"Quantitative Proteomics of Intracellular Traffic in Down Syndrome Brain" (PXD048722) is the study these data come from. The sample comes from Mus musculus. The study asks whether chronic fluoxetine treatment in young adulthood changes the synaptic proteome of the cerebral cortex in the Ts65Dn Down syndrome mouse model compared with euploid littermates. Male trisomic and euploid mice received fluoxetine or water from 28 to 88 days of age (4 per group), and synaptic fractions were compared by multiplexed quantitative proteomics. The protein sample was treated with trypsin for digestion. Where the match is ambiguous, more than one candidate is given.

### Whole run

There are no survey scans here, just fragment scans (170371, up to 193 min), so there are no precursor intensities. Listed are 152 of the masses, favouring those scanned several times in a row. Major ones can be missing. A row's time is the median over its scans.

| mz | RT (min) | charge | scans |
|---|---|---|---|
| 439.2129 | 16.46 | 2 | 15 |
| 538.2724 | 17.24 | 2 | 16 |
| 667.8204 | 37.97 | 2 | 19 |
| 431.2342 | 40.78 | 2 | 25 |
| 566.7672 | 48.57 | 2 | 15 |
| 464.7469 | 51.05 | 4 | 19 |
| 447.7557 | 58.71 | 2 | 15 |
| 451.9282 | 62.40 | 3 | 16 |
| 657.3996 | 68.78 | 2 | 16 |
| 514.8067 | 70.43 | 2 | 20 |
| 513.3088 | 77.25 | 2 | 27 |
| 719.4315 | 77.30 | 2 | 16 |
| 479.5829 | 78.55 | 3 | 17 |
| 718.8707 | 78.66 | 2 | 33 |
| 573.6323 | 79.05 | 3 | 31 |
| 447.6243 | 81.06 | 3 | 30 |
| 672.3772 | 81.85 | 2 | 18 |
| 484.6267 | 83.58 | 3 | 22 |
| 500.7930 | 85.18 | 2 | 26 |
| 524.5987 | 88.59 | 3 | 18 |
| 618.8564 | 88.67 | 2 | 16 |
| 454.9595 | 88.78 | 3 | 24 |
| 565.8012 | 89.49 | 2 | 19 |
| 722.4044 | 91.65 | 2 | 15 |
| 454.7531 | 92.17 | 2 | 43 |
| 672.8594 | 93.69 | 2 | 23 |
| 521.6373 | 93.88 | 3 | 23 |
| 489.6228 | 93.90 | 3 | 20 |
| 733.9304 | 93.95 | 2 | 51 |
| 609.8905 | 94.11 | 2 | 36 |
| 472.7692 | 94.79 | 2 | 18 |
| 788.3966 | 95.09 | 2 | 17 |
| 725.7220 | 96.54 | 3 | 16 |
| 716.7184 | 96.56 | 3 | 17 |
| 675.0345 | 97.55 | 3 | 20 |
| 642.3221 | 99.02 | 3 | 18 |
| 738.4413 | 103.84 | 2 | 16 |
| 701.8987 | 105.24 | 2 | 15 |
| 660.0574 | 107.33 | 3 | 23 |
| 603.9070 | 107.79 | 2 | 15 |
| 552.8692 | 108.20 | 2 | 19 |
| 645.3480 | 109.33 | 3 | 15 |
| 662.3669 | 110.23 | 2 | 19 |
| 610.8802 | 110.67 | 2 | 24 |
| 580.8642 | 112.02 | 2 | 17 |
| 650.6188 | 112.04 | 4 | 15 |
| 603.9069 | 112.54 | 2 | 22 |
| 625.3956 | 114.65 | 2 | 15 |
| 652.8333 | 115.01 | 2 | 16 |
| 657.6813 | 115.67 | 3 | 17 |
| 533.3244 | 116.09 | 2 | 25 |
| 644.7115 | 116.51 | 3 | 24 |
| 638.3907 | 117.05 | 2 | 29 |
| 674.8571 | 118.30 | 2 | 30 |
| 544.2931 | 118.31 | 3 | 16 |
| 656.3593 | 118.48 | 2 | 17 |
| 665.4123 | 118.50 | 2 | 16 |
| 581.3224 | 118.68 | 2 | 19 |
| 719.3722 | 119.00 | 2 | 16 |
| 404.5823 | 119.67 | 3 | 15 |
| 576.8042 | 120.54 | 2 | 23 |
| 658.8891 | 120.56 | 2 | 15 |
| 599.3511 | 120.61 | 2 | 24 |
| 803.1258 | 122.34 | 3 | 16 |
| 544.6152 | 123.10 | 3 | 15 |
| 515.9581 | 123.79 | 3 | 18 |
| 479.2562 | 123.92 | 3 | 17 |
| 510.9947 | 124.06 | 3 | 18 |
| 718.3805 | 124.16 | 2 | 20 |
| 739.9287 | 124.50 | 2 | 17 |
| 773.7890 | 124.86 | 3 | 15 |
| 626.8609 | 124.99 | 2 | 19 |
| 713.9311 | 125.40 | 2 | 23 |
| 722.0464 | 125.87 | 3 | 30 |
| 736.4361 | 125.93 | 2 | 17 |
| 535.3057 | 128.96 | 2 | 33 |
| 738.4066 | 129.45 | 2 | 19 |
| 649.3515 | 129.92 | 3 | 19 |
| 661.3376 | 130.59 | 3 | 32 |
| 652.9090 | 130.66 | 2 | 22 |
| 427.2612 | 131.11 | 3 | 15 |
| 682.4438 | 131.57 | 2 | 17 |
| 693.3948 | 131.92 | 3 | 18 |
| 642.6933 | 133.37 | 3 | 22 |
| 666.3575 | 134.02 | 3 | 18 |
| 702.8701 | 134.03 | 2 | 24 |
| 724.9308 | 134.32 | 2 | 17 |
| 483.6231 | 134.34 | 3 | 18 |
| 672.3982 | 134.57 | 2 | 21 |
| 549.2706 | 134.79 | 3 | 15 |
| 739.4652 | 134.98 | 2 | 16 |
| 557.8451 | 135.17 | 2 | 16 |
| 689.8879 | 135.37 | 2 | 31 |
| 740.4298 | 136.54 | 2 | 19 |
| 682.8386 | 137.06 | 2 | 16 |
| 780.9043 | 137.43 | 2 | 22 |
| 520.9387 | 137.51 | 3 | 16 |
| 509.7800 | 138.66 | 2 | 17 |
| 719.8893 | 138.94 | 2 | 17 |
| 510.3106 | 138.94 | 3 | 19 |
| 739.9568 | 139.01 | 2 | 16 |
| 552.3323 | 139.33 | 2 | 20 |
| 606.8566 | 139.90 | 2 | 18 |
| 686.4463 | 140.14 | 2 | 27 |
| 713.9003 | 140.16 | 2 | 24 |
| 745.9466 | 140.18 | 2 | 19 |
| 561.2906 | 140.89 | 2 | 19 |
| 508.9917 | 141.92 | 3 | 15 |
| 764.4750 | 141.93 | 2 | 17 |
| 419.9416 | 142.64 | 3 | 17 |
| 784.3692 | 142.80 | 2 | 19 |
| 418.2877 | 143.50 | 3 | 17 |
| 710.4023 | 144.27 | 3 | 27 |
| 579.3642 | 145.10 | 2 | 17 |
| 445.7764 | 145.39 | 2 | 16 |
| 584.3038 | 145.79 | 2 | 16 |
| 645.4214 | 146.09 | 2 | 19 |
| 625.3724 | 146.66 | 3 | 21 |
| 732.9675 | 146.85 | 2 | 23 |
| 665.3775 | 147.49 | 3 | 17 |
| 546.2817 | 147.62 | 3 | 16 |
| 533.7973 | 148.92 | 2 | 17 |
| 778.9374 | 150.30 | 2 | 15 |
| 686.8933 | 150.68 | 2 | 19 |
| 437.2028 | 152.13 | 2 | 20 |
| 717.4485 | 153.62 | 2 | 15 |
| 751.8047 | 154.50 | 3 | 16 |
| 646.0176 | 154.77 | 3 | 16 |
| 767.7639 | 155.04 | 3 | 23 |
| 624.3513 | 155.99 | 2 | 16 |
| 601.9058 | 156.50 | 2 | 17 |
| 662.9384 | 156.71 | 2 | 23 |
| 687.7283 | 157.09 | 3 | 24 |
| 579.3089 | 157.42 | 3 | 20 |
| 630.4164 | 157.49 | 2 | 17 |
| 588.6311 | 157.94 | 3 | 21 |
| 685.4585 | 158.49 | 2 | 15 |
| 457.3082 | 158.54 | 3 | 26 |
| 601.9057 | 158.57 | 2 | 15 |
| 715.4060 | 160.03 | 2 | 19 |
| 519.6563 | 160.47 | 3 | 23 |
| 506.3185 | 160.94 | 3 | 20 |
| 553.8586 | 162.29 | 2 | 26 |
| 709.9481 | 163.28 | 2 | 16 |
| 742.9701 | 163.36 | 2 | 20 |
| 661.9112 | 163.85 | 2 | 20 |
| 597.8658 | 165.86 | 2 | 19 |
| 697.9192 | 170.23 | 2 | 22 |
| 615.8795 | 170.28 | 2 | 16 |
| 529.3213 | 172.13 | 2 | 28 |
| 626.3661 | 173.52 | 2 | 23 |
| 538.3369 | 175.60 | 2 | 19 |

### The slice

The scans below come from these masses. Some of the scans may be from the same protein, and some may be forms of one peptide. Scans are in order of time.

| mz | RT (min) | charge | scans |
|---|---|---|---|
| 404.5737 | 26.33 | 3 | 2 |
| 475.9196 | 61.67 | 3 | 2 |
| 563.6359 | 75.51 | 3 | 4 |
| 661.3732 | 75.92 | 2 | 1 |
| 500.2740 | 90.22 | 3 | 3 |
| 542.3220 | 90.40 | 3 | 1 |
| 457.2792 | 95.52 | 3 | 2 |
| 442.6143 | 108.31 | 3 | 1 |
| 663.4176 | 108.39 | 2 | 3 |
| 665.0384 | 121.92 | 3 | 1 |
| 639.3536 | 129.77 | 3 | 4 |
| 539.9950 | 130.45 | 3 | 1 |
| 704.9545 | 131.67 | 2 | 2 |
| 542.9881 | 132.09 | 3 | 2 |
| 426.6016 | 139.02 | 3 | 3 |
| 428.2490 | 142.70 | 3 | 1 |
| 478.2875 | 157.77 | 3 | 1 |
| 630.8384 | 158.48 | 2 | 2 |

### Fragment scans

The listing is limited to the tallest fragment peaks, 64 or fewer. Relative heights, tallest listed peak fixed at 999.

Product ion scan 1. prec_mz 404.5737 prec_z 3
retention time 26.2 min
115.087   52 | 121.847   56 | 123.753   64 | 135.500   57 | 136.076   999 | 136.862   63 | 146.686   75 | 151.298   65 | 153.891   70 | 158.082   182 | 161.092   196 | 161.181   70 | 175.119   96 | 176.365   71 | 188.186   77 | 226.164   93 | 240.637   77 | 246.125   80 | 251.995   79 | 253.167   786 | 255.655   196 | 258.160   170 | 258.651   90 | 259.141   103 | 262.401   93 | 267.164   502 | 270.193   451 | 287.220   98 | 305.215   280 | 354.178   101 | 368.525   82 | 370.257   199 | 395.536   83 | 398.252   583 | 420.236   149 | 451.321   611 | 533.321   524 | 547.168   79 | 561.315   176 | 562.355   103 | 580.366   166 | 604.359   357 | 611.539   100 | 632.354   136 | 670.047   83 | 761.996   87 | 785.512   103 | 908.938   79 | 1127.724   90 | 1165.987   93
Labelled peaks:
451.321 → y1
226.164 → y1^2
580.366 → y2
270.193 → b2
398.252 → b3
561.315 → b4
632.354 → b5
562.355 → y2-H2O
253.167 → b2-NH3
370.257 → a3
533.321 → a4
604.359 → a5
136.076 → imm(Y)
305.215 → intact tag
Suggested sequence: LRQYAEK(tmtpro)
Est. probability: 0.95
Source protein: Elongation factor 1-delta (Eef1d, P57776)

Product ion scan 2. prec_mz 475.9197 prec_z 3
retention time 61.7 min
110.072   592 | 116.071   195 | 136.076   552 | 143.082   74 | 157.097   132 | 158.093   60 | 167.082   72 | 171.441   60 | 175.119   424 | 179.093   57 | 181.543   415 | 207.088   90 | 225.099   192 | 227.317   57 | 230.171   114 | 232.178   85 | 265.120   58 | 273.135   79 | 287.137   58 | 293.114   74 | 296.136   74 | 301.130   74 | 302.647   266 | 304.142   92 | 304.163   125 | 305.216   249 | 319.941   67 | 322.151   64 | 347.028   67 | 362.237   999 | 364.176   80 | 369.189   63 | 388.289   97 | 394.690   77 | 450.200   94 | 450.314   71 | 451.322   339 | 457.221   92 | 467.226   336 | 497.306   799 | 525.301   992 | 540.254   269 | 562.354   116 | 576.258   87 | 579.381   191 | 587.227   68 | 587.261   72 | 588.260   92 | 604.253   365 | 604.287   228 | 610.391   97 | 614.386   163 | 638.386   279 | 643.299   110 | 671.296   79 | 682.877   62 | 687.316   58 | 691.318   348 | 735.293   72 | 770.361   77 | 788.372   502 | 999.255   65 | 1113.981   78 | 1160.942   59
Labelled peaks:
175.119 → y1
304.163 → y2
467.226 → y3
604.287 → y4
302.647 → y4^2
691.318 → y5
788.372 → y6
394.690 → y6^2
362.237 → b1
525.301 → b2
638.386 → b3
158.093 → y1-NH3
287.137 → y2-NH3
450.200 → y3-NH3
587.261 → y4-NH3
770.361 → y6-H2O
497.306 → a2
610.391 → a3
207.088 → int(SH-H2O)
225.099 → int(SH)
265.120 → int(YE-CO)
273.135 → int(HY-CO)
293.114 → int(YE)
301.130 → int(HY)
304.142 → int(PSH-H2O)
322.151 → int(PSH)
110.072 → imm(H)
136.076 → imm(Y)
305.216 → intact tag
Suggested sequence: (tmtpro)-GYLPSHYER
Est. probability: 0.99
Source protein: Pre-mRNA-processing-splicing factor 8 (Prpf8, Q99PV0)

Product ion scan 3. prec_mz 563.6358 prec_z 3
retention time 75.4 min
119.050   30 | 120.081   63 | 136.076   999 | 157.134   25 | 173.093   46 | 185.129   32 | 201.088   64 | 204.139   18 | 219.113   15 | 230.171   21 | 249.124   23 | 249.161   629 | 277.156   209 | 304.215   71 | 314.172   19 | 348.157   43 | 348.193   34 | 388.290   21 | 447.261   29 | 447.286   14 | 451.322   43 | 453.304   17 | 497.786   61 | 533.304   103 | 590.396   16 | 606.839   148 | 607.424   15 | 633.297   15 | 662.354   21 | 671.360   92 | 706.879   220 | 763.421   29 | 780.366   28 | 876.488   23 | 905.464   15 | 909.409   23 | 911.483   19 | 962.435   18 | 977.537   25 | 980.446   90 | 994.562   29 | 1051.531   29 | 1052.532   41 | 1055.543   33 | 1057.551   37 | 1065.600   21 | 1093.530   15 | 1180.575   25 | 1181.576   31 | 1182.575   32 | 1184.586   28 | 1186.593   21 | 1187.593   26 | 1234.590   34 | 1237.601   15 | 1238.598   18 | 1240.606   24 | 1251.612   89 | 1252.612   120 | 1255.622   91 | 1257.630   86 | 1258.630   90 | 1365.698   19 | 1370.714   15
Labelled peaks:
451.322 → y1
607.424 → y2
304.215 → y2^2
447.261 → y5^2
994.562 → y6
497.786 → y6^2
1065.600 → y7
533.304 → y7^2
606.839 → y8^2
671.360 → y9^2
706.879 → y10^2
763.421 → y11^2
277.156 → b2
348.193 → b3
590.396 → y2-NH3
876.488 → y5-NH3
977.537 → y6-NH3
662.354 → y9-H2O^2
249.161 → a2
157.134 → int(LA-CO)
173.093 → int(AT)
185.129 → int(LA)
201.088 → int(AE)
219.113 → int(FA)
314.172 → int(LAE)
348.157 → int(AEF)
120.081 → imm(F)
136.076 → imm(Y)
Suggested sequence: YLAEFATGNDRK(tmtpro)
Est. probability: 0.99
Source protein: 14-3-3 protein epsilon (Ywhae, P62259)

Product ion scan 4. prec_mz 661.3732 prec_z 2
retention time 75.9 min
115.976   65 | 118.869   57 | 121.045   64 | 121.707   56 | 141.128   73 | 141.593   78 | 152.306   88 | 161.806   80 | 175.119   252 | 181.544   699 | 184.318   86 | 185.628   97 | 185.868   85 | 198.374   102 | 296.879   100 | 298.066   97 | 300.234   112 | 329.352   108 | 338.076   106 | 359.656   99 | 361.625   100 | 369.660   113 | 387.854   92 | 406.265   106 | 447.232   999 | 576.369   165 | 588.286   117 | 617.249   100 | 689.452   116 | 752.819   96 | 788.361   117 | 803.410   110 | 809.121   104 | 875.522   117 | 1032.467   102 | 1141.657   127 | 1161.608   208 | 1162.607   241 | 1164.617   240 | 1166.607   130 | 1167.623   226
Labelled peaks:
175.119 → y1
447.232 → y4
803.410 → y8
406.265 → b1
576.369 → b3
689.452 → b4
875.522 → b6
Suggested sequence: (tmtpro)-TLGLADSGQR
Est. probability: 0.99
Source protein: Plasma membrane ascorbate-dependent reductase CYBRD1 (Cybrd1, Q925G2)

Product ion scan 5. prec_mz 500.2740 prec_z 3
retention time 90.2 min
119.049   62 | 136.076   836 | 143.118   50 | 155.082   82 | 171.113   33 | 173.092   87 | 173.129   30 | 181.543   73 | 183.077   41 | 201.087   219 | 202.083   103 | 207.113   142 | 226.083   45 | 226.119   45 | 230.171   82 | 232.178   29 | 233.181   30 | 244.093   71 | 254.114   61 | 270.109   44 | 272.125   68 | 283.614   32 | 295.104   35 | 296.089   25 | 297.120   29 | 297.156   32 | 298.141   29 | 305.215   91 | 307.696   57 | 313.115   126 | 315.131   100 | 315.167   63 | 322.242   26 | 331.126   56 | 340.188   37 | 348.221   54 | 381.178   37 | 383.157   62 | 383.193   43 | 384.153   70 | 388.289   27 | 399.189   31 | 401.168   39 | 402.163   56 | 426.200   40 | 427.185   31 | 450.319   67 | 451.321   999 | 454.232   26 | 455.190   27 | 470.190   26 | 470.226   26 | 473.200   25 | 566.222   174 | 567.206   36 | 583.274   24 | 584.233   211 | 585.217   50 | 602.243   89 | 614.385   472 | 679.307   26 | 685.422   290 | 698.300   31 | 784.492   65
Labelled peaks:
451.321 → y1
614.385 → y2
307.696 → y2^2
685.422 → y3
784.492 → y4
201.087 → b2
272.125 → b3
401.168 → b4
602.243 → b6
183.077 → b2-H2O
254.114 → b3-H2O
383.157 → b4-H2O
584.233 → b6-H2O
585.217 → b6-NH3
698.300 → b7-NH3
173.092 → a2
143.118 → int(VA-CO)
171.113 → int(VA)
202.083 → int(NS)
226.083 → int(EN-H2O)
244.093 → int(EN)
297.120 → int(AEN-H2O)
297.156 → int(NSL-H2O)
313.115 → int(ENS-H2O)
315.131 → int(AEN)
315.167 → int(NSL)
331.126 → int(ENS)
402.163 → int(AENS)
136.076 → imm(Y)
305.215 → intact tag
Suggested sequence: EAAENSLVAYK(tmtpro)
Est. probability: 0.99
Source protein: 14-3-3 protein epsilon (Ywhae, P62259)

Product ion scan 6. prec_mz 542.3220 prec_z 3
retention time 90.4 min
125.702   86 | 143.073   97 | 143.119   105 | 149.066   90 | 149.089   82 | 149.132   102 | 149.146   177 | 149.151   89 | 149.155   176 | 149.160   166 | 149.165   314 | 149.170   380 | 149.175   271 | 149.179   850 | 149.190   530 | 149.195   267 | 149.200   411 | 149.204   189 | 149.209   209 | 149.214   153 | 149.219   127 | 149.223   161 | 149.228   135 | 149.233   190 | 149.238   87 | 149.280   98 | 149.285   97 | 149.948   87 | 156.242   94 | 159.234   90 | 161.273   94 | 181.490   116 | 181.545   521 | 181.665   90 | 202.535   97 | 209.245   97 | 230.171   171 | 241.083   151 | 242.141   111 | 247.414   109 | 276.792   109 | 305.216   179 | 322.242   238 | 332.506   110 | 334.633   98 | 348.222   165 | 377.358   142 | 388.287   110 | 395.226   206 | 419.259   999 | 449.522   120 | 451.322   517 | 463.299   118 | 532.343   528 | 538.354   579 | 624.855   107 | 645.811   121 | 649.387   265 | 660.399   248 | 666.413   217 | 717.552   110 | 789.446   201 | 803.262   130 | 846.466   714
Labelled peaks:
451.322 → y1
538.354 → y2
666.413 → y3
419.259 → b1
532.343 → b2
660.399 → b3
789.446 → b4
846.466 → b5
649.387 → y3-NH3
305.216 → intact tag
Suggested sequence: (tmtpro)-NLQEGLQSK(tmtpro)
Est. probability: 0.99
Source protein: Protein TANC1 (Tanc1, Q0VGY8)

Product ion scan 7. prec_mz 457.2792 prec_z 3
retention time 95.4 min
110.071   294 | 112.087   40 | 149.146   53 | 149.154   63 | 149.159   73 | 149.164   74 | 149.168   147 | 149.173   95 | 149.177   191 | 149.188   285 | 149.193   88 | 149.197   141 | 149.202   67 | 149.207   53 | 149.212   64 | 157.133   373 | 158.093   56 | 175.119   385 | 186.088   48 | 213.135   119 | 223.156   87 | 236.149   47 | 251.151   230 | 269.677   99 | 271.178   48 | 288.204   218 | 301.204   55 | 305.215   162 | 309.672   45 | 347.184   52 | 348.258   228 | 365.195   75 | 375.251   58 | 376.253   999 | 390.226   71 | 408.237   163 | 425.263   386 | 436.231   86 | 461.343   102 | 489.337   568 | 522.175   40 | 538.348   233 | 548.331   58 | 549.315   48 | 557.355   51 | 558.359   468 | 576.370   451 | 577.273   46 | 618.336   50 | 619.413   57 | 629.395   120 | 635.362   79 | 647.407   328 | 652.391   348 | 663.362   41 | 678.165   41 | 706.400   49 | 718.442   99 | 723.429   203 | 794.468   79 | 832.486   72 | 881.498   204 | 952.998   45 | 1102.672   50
Labelled peaks:
175.119 → y1
288.204 → y2
425.263 → y3
213.135 → y3^2
538.348 → y4
269.677 → y4^2
652.391 → y5
723.429 → y6
794.468 → y7
881.498 → y8
376.253 → b1
489.337 → b2
576.370 → b3
647.407 → b4
718.442 → b5
832.486 → b6
158.093 → y1-NH3
271.178 → y2-NH3
408.237 → y3-NH3
635.362 → y5-NH3
706.400 → y6-NH3
558.359 → b3-H2O
629.395 → b4-H2O
348.258 → a1
461.343 → a2
619.413 → a4
186.088 → int(AN)
223.156 → int(LH-CO)
251.151 → int(LH)
365.195 → int(NLH)
436.231 → int(ANLH)
110.071 → imm(H)
112.087 → imm(R-NH3)
305.215 → intact tag
Suggested sequence: (tmtpro)-AISAANLHLR
Est. probability: 0.99
Source protein: Pre-mRNA-processing-splicing factor 8 (Prpf8, Q99PV0)

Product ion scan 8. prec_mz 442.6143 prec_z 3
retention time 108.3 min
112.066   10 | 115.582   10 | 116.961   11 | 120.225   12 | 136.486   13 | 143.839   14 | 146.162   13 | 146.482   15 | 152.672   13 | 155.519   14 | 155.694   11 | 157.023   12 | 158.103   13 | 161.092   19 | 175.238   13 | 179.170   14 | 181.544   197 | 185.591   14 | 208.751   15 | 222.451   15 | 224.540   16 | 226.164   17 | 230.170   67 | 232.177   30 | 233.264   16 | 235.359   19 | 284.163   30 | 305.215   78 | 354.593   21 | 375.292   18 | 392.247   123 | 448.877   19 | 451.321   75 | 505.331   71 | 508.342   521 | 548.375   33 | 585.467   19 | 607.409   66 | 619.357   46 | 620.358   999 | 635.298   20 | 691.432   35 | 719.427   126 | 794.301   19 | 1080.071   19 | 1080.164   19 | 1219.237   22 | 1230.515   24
Labelled peaks:
451.321 → y1
226.164 → y1^2
508.342 → y2
607.409 → y3
392.247 → b1
505.331 → b2
620.358 → b3
719.427 → b4
691.432 → a4
305.215 → intact tag
Suggested sequence: (tmtpro)-SLDVVGK(tmtpro)
Est. probability: 0.99
Source protein: 5'-AMP-activated protein kinase catalytic subunit alpha-1 (Prkaa1, Q5EG47) (or a close relative)

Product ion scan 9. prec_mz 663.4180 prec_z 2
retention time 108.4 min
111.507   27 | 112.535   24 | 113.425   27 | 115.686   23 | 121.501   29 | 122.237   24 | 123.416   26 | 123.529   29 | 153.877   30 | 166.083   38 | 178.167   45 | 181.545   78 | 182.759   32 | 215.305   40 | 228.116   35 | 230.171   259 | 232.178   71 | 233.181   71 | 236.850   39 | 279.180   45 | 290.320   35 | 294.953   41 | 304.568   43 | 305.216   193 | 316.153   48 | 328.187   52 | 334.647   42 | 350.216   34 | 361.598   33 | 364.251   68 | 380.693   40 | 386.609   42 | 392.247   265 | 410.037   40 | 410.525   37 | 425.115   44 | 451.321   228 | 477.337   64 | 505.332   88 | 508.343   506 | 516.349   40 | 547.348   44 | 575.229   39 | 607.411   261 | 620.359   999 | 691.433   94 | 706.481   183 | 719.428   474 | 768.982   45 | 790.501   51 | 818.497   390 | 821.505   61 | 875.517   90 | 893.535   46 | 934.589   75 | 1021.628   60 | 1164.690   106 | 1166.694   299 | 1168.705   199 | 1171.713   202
The same neutral mass as scan 8, in a different charge state and at about the same time. Recurring here: that scan's b1, b2, b3, b4, y1, y2 and y3.
Labelled peaks:
451.321 → y1
508.343 → y2
607.411 → y3
706.481 → y4
821.505 → y5
934.589 → y6
392.247 → b1
505.332 → b2
620.359 → b3
719.428 → b4
818.497 → b5
875.517 → b6
364.251 → a1
477.337 → a2
691.433 → a4
790.501 → a5
328.187 → int(LDV)
305.216 → intact tag
Suggested sequence: (tmtpro)-SLDVVGK(tmtpro)
Est. probability: 0.99
Source protein: 5'-AMP-activated protein kinase catalytic subunit alpha-1 (Prkaa1, Q5EG47) (or a close relative)

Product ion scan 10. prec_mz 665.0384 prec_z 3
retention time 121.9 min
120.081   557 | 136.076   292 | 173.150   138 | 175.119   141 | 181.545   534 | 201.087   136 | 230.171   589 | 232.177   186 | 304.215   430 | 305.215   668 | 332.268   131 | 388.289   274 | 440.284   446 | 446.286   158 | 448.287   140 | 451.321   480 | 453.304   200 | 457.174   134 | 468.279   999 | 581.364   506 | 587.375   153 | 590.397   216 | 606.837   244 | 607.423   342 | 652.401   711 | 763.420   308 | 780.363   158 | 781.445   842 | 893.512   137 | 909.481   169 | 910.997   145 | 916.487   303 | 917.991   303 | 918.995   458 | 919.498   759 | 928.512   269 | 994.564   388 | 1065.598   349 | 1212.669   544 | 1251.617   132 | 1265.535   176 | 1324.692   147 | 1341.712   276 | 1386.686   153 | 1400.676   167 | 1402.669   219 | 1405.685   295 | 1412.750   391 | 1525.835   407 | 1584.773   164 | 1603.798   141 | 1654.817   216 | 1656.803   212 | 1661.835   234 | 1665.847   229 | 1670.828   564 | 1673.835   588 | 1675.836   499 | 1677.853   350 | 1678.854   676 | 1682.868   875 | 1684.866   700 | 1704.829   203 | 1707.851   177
Relative to scan 3, the neutral mass is about 304.21 Da heavier. The peaks in common include scan 3's y1, y2, y2^2, y6, y7, y8^2 and y11^2. Shifted by that mass: that scan's b2 to 581.364, b3 to 652.401.
Labelled peaks:
451.321 → y1
607.423 → y2
304.215 → y2^2
893.512 → y5
994.564 → y6
1065.598 → y7
1212.669 → y8
606.837 → y8^2
1341.712 → y9
1412.750 → y10
1525.835 → y11
763.420 → y11^2
468.279 → b1
581.364 → b2
652.401 → b3
781.445 → b4
928.512 → b5
1386.686 → b10
590.397 → y2-NH3
1324.692 → y9-NH3
440.284 → a1
201.087 → int(AE)
120.081 → imm(F)
136.076 → imm(Y)
305.215 → intact tag
Suggested sequence: (tmtpro)-YLAEFATGNDRK(tmtpro)
Est. probability: 0.99
Source protein: 14-3-3 protein epsilon (Ywhae, P62259)

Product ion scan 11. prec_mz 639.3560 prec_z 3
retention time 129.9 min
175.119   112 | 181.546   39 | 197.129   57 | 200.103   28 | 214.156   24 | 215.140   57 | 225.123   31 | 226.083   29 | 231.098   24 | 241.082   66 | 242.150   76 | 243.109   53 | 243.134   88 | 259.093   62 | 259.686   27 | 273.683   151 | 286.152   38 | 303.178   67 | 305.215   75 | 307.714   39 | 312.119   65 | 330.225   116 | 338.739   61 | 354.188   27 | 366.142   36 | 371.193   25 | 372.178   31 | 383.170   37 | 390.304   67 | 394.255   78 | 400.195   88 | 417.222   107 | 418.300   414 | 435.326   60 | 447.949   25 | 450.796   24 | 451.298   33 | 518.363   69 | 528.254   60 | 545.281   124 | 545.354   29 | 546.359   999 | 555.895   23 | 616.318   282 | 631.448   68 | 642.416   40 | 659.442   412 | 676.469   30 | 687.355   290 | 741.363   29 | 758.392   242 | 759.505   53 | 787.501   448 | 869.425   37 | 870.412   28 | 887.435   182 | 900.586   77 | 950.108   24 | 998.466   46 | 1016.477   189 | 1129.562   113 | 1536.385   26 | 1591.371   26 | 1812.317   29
Labelled peaks:
175.119 → y1
303.178 → y2
417.222 → y3
545.281 → y4
616.318 → y5
687.355 → y6
758.392 → y7
887.435 → y8
1016.477 → y9
1129.562 → y10
418.300 → b1
546.359 → b2
659.442 → b3
787.501 → b4
900.586 → b5
286.152 → y2-NH3
400.195 → y3-NH3
528.254 → y4-NH3
741.363 → y7-NH3
869.425 → y8-H2O
870.412 → y8-NH3
998.466 → y9-H2O
642.416 → b3-NH3
390.304 → a1
518.363 → a2
631.448 → a3
759.505 → a4
200.103 → int(AQ)
214.156 → int(QL-CO)
215.140 → int(LE-CO)
225.123 → int(LE-H2O)
231.098 → int(EE-CO)
241.082 → int(EE-H2O)
242.150 → int(QL)
243.109 → int(QN)
243.134 → int(LE)
259.093 → int(EE)
371.193 → int(QLE)
372.178 → int(LEE)
305.215 → intact tag
Suggested sequence: (tmtpro)-LQLQLEEAAAQNQR
Est. probability: 0.99
Source protein: RUN domain-containing protein 3A (Rundc3a, O08576)

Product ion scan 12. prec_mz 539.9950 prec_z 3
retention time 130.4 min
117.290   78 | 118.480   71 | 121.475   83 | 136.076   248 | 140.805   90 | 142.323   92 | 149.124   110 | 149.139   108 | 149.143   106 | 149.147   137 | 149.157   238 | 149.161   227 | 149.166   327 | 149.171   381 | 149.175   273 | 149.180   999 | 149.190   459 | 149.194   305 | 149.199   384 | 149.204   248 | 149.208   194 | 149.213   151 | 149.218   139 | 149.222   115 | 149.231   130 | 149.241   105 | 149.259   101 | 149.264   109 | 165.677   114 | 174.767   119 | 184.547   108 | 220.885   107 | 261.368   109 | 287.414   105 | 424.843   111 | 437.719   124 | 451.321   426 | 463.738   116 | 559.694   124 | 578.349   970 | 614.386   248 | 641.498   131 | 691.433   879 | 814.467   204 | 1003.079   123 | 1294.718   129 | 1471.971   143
Labelled peaks:
451.321 → y1
614.386 → y2
814.467 → y4
578.349 → b3
691.433 → b4
136.076 → imm(Y)
Suggested sequence: (tmtpro)-TTAIIAEYK(tmtpro)
Est. probability: 0.98
Source protein: Isoform 3 of Rab GTPase-activating protein 1-like (Rabgap1l, A6H6A9-3) (or a close relative)

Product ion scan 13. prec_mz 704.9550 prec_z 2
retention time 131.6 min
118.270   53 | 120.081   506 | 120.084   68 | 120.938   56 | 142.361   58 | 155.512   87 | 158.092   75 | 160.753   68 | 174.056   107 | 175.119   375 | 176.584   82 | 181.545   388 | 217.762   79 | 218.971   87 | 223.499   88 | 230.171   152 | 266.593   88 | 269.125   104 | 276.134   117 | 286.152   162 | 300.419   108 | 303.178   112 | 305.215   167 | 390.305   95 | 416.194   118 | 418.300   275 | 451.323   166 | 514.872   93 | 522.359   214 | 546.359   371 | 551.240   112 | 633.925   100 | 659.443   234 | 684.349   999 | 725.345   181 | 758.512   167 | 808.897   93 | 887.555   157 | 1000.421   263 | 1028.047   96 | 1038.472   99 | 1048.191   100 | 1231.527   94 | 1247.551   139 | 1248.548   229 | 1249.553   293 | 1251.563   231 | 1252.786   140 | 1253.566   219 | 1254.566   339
Labelled peaks:
451.323 → y1
522.359 → y2
418.300 → b1
546.359 → b2
659.443 → b3
758.512 → b4
887.555 → b5
390.305 → a1
305.215 → intact tag
Suggested sequence: (tmtpro)-LQLVEAK(tmtpro)
Est. probability: 0.95
Source protein: Isoform 3 of Rab GTPase-activating protein 1-like (Rabgap1l, A6H6A9-3)

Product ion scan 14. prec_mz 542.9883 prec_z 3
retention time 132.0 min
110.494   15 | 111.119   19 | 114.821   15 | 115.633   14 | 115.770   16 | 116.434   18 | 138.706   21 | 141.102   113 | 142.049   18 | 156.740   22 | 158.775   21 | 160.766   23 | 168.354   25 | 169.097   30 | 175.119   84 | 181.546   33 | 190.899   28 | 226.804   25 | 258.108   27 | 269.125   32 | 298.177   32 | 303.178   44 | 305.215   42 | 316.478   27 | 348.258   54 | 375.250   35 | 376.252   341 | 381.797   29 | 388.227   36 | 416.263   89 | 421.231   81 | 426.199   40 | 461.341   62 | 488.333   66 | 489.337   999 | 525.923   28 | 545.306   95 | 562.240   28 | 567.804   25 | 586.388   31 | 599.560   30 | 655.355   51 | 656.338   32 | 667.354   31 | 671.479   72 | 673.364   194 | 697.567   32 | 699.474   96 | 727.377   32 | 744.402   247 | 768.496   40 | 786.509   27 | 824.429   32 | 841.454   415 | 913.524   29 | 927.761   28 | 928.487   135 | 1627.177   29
Labelled peaks:
175.119 → y1
303.178 → y2
416.263 → y3
545.306 → y4
673.364 → y5
744.402 → y6
841.454 → y7
421.231 → y7^2
928.487 → y8
376.252 → b1
489.337 → b2
586.388 → b3
699.474 → b4
786.509 → b5
655.355 → y5-H2O
656.338 → y5-NH3
727.377 → y6-NH3
824.429 → y7-NH3
768.496 → b5-H2O
348.258 → a1
461.341 → a2
671.479 → a4
141.102 → int(PA-CO)
169.097 → int(PA)
258.108 → int(QE)
298.177 → int(PLS)
426.199 → int(PAQE)
305.215 → intact tag
Suggested sequence: (tmtpro)-ALPLSPAQELQR
Est. probability: 0.99
Source protein: Ras and Rab interactor 1 (Rin1, Q921Q7)

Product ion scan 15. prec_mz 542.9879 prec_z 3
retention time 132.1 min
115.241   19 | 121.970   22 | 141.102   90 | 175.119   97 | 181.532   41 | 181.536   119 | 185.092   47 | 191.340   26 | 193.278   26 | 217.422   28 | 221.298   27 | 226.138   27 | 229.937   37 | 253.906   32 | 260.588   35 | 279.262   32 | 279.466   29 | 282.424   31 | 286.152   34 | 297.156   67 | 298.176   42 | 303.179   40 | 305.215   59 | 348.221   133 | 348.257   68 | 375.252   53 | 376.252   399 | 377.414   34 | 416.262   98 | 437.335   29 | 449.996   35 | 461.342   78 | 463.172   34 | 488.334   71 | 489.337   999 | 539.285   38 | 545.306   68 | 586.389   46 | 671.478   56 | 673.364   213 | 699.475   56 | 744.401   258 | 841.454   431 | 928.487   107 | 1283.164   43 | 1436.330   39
Same precursor as scan 14 and at about the same time. Shared peaks include that scan's y1, y2, y3, y4, y5, y6, y7 and y8.
Labelled peaks:
175.119 → y1
303.179 → y2
416.262 → y3
545.306 → y4
673.364 → y5
744.401 → y6
841.454 → y7
928.487 → y8
376.252 → b1
489.337 → b2
586.389 → b3
699.475 → b4
286.152 → y2-NH3
348.257 → a1
461.342 → a2
671.478 → a4
185.092 → int(SP)
297.156 → int(PAQ)
298.176 → int(PLS)
539.285 → int(PAQEL)
305.215 → intact tag
Suggested sequence: (tmtpro)-ALPLSPAQELQR
Est. probability: 0.99
Source protein: Ras and Rab interactor 1 (Rin1, Q921Q7)

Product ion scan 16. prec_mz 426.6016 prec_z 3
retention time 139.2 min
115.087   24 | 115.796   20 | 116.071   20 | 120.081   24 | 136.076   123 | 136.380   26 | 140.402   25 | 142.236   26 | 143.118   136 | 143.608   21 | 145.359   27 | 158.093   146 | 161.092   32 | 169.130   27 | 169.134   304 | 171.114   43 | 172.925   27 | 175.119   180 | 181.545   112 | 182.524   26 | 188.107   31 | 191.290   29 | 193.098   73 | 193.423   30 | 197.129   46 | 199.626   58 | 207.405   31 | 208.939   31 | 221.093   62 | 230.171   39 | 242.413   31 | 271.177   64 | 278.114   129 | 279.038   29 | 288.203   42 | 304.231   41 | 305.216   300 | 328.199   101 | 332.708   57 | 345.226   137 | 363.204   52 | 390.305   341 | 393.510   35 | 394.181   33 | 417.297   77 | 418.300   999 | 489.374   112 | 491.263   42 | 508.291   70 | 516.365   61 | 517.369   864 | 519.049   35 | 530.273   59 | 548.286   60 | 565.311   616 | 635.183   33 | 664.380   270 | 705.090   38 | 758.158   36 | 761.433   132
Labelled peaks:
175.119 → y1
288.203 → y2
345.226 → y3
508.291 → y4
565.311 → y5
664.380 → y6
761.433 → y7
418.300 → b1
517.369 → b2
158.093 → y1-NH3
271.177 → y2-NH3
328.199 → y3-NH3
491.263 → y4-NH3
548.286 → y5-NH3
390.305 → a1
489.374 → a2
143.118 → int(GI-CO)
169.134 → int(VP-CO)
171.114 → int(GI)
193.098 → int(GY-CO)
197.129 → int(VP)
221.093 → int(GY)
278.114 → int(GYG)
136.076 → imm(Y)
305.216 → intact tag
Suggested sequence: (tmtpro)-LVPVGYGIR
Est. probability: 0.99
Source protein: Elongation factor 1-delta (Eef1d, P57776)

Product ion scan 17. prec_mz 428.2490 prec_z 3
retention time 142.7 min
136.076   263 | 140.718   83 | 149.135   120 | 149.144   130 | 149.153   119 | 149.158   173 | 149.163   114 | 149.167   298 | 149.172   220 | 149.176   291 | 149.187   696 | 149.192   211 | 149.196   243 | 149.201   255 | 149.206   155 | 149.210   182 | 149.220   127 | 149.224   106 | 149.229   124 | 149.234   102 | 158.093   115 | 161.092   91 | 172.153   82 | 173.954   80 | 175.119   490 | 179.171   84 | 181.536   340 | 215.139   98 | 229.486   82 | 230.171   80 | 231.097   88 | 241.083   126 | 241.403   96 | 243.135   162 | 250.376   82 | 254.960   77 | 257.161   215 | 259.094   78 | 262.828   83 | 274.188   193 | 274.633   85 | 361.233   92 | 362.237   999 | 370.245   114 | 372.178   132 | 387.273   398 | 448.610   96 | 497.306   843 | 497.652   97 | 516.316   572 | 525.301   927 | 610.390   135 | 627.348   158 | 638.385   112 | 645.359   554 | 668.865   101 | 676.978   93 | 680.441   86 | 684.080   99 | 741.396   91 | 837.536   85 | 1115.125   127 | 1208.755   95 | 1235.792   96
Labelled peaks:
175.119 → y1
274.188 → y2
387.273 → y3
516.316 → y4
645.359 → y5
362.237 → b1
525.301 → b2
638.385 → b3
158.093 → y1-NH3
257.161 → y2-NH3
370.245 → y3-NH3
627.348 → y5-H2O
497.306 → a2
610.390 → a3
215.139 → int(LE-CO)
231.097 → int(EE-CO)
241.083 → int(EE-H2O)
243.135 → int(LE)
259.094 → int(EE)
372.178 → int(LEE)
136.076 → imm(Y)
Suggested sequence: (tmtpro)-GYLEELVR
Est. probability: 0.99
Source protein: RUN domain-containing protein 3A (Rundc3a, O08576)

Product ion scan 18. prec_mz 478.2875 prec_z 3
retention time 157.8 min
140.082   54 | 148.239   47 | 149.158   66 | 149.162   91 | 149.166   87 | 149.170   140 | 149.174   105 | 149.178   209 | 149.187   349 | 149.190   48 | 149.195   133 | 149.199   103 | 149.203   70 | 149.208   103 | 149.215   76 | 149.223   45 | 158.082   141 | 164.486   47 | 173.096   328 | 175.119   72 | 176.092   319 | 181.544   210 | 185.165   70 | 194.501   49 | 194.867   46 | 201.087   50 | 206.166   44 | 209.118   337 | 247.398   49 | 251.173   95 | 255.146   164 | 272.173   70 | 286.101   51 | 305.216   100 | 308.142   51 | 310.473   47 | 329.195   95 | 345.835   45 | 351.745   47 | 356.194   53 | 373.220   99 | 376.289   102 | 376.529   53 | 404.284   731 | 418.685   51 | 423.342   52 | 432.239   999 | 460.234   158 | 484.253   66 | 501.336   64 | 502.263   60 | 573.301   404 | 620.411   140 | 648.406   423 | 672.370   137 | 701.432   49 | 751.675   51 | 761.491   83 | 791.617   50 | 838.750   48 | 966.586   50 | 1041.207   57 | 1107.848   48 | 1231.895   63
Labelled peaks:
175.119 → y1
272.173 → y2
373.220 → y3
502.263 → y4
573.301 → y5
672.370 → y6
404.284 → b1
501.336 → b2
648.406 → b3
761.491 → b4
255.146 → y2-NH3
356.194 → y3-NH3
484.253 → y4-H2O
376.289 → a1
620.411 → a3
305.216 → intact tag
Suggested sequence: (tmtpro)-VPFLVAETPR
Est. probability: 0.99
Source protein: 5'-AMP-activated protein kinase catalytic subunit alpha-1 (Prkaa1, Q5EG47)

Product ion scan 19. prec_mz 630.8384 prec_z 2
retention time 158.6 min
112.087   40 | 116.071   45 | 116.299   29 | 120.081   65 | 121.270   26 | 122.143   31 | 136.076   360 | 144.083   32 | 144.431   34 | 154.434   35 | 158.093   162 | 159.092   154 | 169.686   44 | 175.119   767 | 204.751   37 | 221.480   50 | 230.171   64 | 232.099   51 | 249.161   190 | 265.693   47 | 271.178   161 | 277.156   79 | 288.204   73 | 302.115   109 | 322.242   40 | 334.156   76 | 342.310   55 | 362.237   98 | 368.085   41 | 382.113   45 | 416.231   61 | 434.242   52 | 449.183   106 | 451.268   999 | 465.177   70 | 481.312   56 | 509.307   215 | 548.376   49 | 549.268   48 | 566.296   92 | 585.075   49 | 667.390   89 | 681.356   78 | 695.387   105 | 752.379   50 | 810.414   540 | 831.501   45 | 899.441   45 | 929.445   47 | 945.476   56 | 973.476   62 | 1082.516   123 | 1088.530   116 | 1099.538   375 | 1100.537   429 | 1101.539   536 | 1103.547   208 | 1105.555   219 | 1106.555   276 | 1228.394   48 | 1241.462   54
Labelled peaks:
175.119 → y1
288.204 → y2
451.268 → y3
566.296 → y4
752.379 → y5
899.441 → y6
362.237 → b1
509.307 → b2
695.387 → b3
810.414 → b4
973.476 → b5
158.093 → y1-NH3
271.178 → y2-NH3
434.242 → y3-NH3
549.268 → y4-NH3
481.312 → a2
667.390 → a3
945.476 → a5
249.161 → int(YI-CO)
277.156 → int(YI)
302.115 → int(WD)
334.156 → int(FW)
449.183 → int(FWD)
465.177 → int(WDY)
112.087 → imm(R-NH3)
120.081 → imm(F)
136.076 → imm(Y)
159.092 → imm(W)
Suggested sequence: (tmtpro)-GFWDYIR
Est. probability: 0.99
Source protein: RUN domain-containing protein 3A (Rundc3a, O08576)

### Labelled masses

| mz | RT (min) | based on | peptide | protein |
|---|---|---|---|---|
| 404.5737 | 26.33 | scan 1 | LRQYAEK(tmtpro) | Eef1d |
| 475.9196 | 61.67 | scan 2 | (tmtpro)-GYLPSHYER | Prpf8 |
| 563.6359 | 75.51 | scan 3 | YLAEFATGNDRK(tmtpro) | Ywhae |
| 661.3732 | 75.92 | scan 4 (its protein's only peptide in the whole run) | (tmtpro)-TLGLADSGQR | Cybrd1 (rests on one peptide) |
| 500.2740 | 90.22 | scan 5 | EAAENSLVAYK(tmtpro) | Ywhae |
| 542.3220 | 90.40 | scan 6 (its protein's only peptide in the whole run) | (tmtpro)-NLQEGLQSK(tmtpro) | Tanc1 (rests on one peptide) |
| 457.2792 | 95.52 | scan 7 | (tmtpro)-AISAANLHLR | Prpf8 |
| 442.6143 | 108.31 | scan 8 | (tmtpro)-SLDVVGK(tmtpro) | Prkaa1 (or a close relative) |
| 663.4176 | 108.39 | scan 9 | (tmtpro)-SLDVVGK(tmtpro) | Prkaa1 (or a close relative) |
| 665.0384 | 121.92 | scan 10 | (tmtpro)-YLAEFATGNDRK(tmtpro) | Ywhae |
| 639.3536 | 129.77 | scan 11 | (tmtpro)-LQLQLEEAAAQNQR | Rundc3a |
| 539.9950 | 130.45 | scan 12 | (tmtpro)-TTAIIAEYK(tmtpro) | Rabgap1l (or a close relative) |
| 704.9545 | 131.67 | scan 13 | (tmtpro)-LQLVEAK(tmtpro) | Rabgap1l |
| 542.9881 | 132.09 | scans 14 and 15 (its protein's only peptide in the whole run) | (tmtpro)-ALPLSPAQELQR | Rin1 (rests on one peptide) |
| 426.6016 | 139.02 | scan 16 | (tmtpro)-LVPVGYGIR | Eef1d |
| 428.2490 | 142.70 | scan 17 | (tmtpro)-GYLEELVR | Rundc3a |
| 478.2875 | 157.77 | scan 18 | (tmtpro)-VPFLVAETPR | Prkaa1 |
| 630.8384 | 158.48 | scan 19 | (tmtpro)-GFWDYIR | Rundc3a |

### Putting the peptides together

- Scans 1 and 16: 2 peptides of Elongation factor 1-delta (Eef1d, P57776). These scans cover residues 179-185 and 233-241 of its 281 residues.
- Scans 2 and 7: 2 peptides of Pre-mRNA-processing-splicing factor 8 (Prpf8, Q99PV0). These scans cover residues 2077-2086 and 2250-2258 of its 2335 residues.
- Scans 3, 5 and 10: 2 peptides of 14-3-3 protein epsilon (Ywhae, P62259). These scans cover residues 131-153 of its 255 residues.
- Scans 8, 9 and 18: 2 peptides of 5'-AMP-activated protein kinase catalytic subunit alpha-1 (Prkaa1, Q5EG47). These scans cover residues 65-71 and 375-384 of its 559 residues. 1 of the peptides could also come from a close relative.
- Scans 11, 17 and 19: 3 peptides of RUN domain-containing protein 3A (Rundc3a, O08576). These scans cover residues 92-98, 266-273 and 289-302 of its 446 residues.
- Scans 12 and 13: 2 peptides of Isoform 3 of Rab GTPase-activating protein 1-like (Rabgap1l, A6H6A9-3). These scans cover residues 221-229 and 310-316 of its 370 residues. 1 of the peptides could also come from a close relative.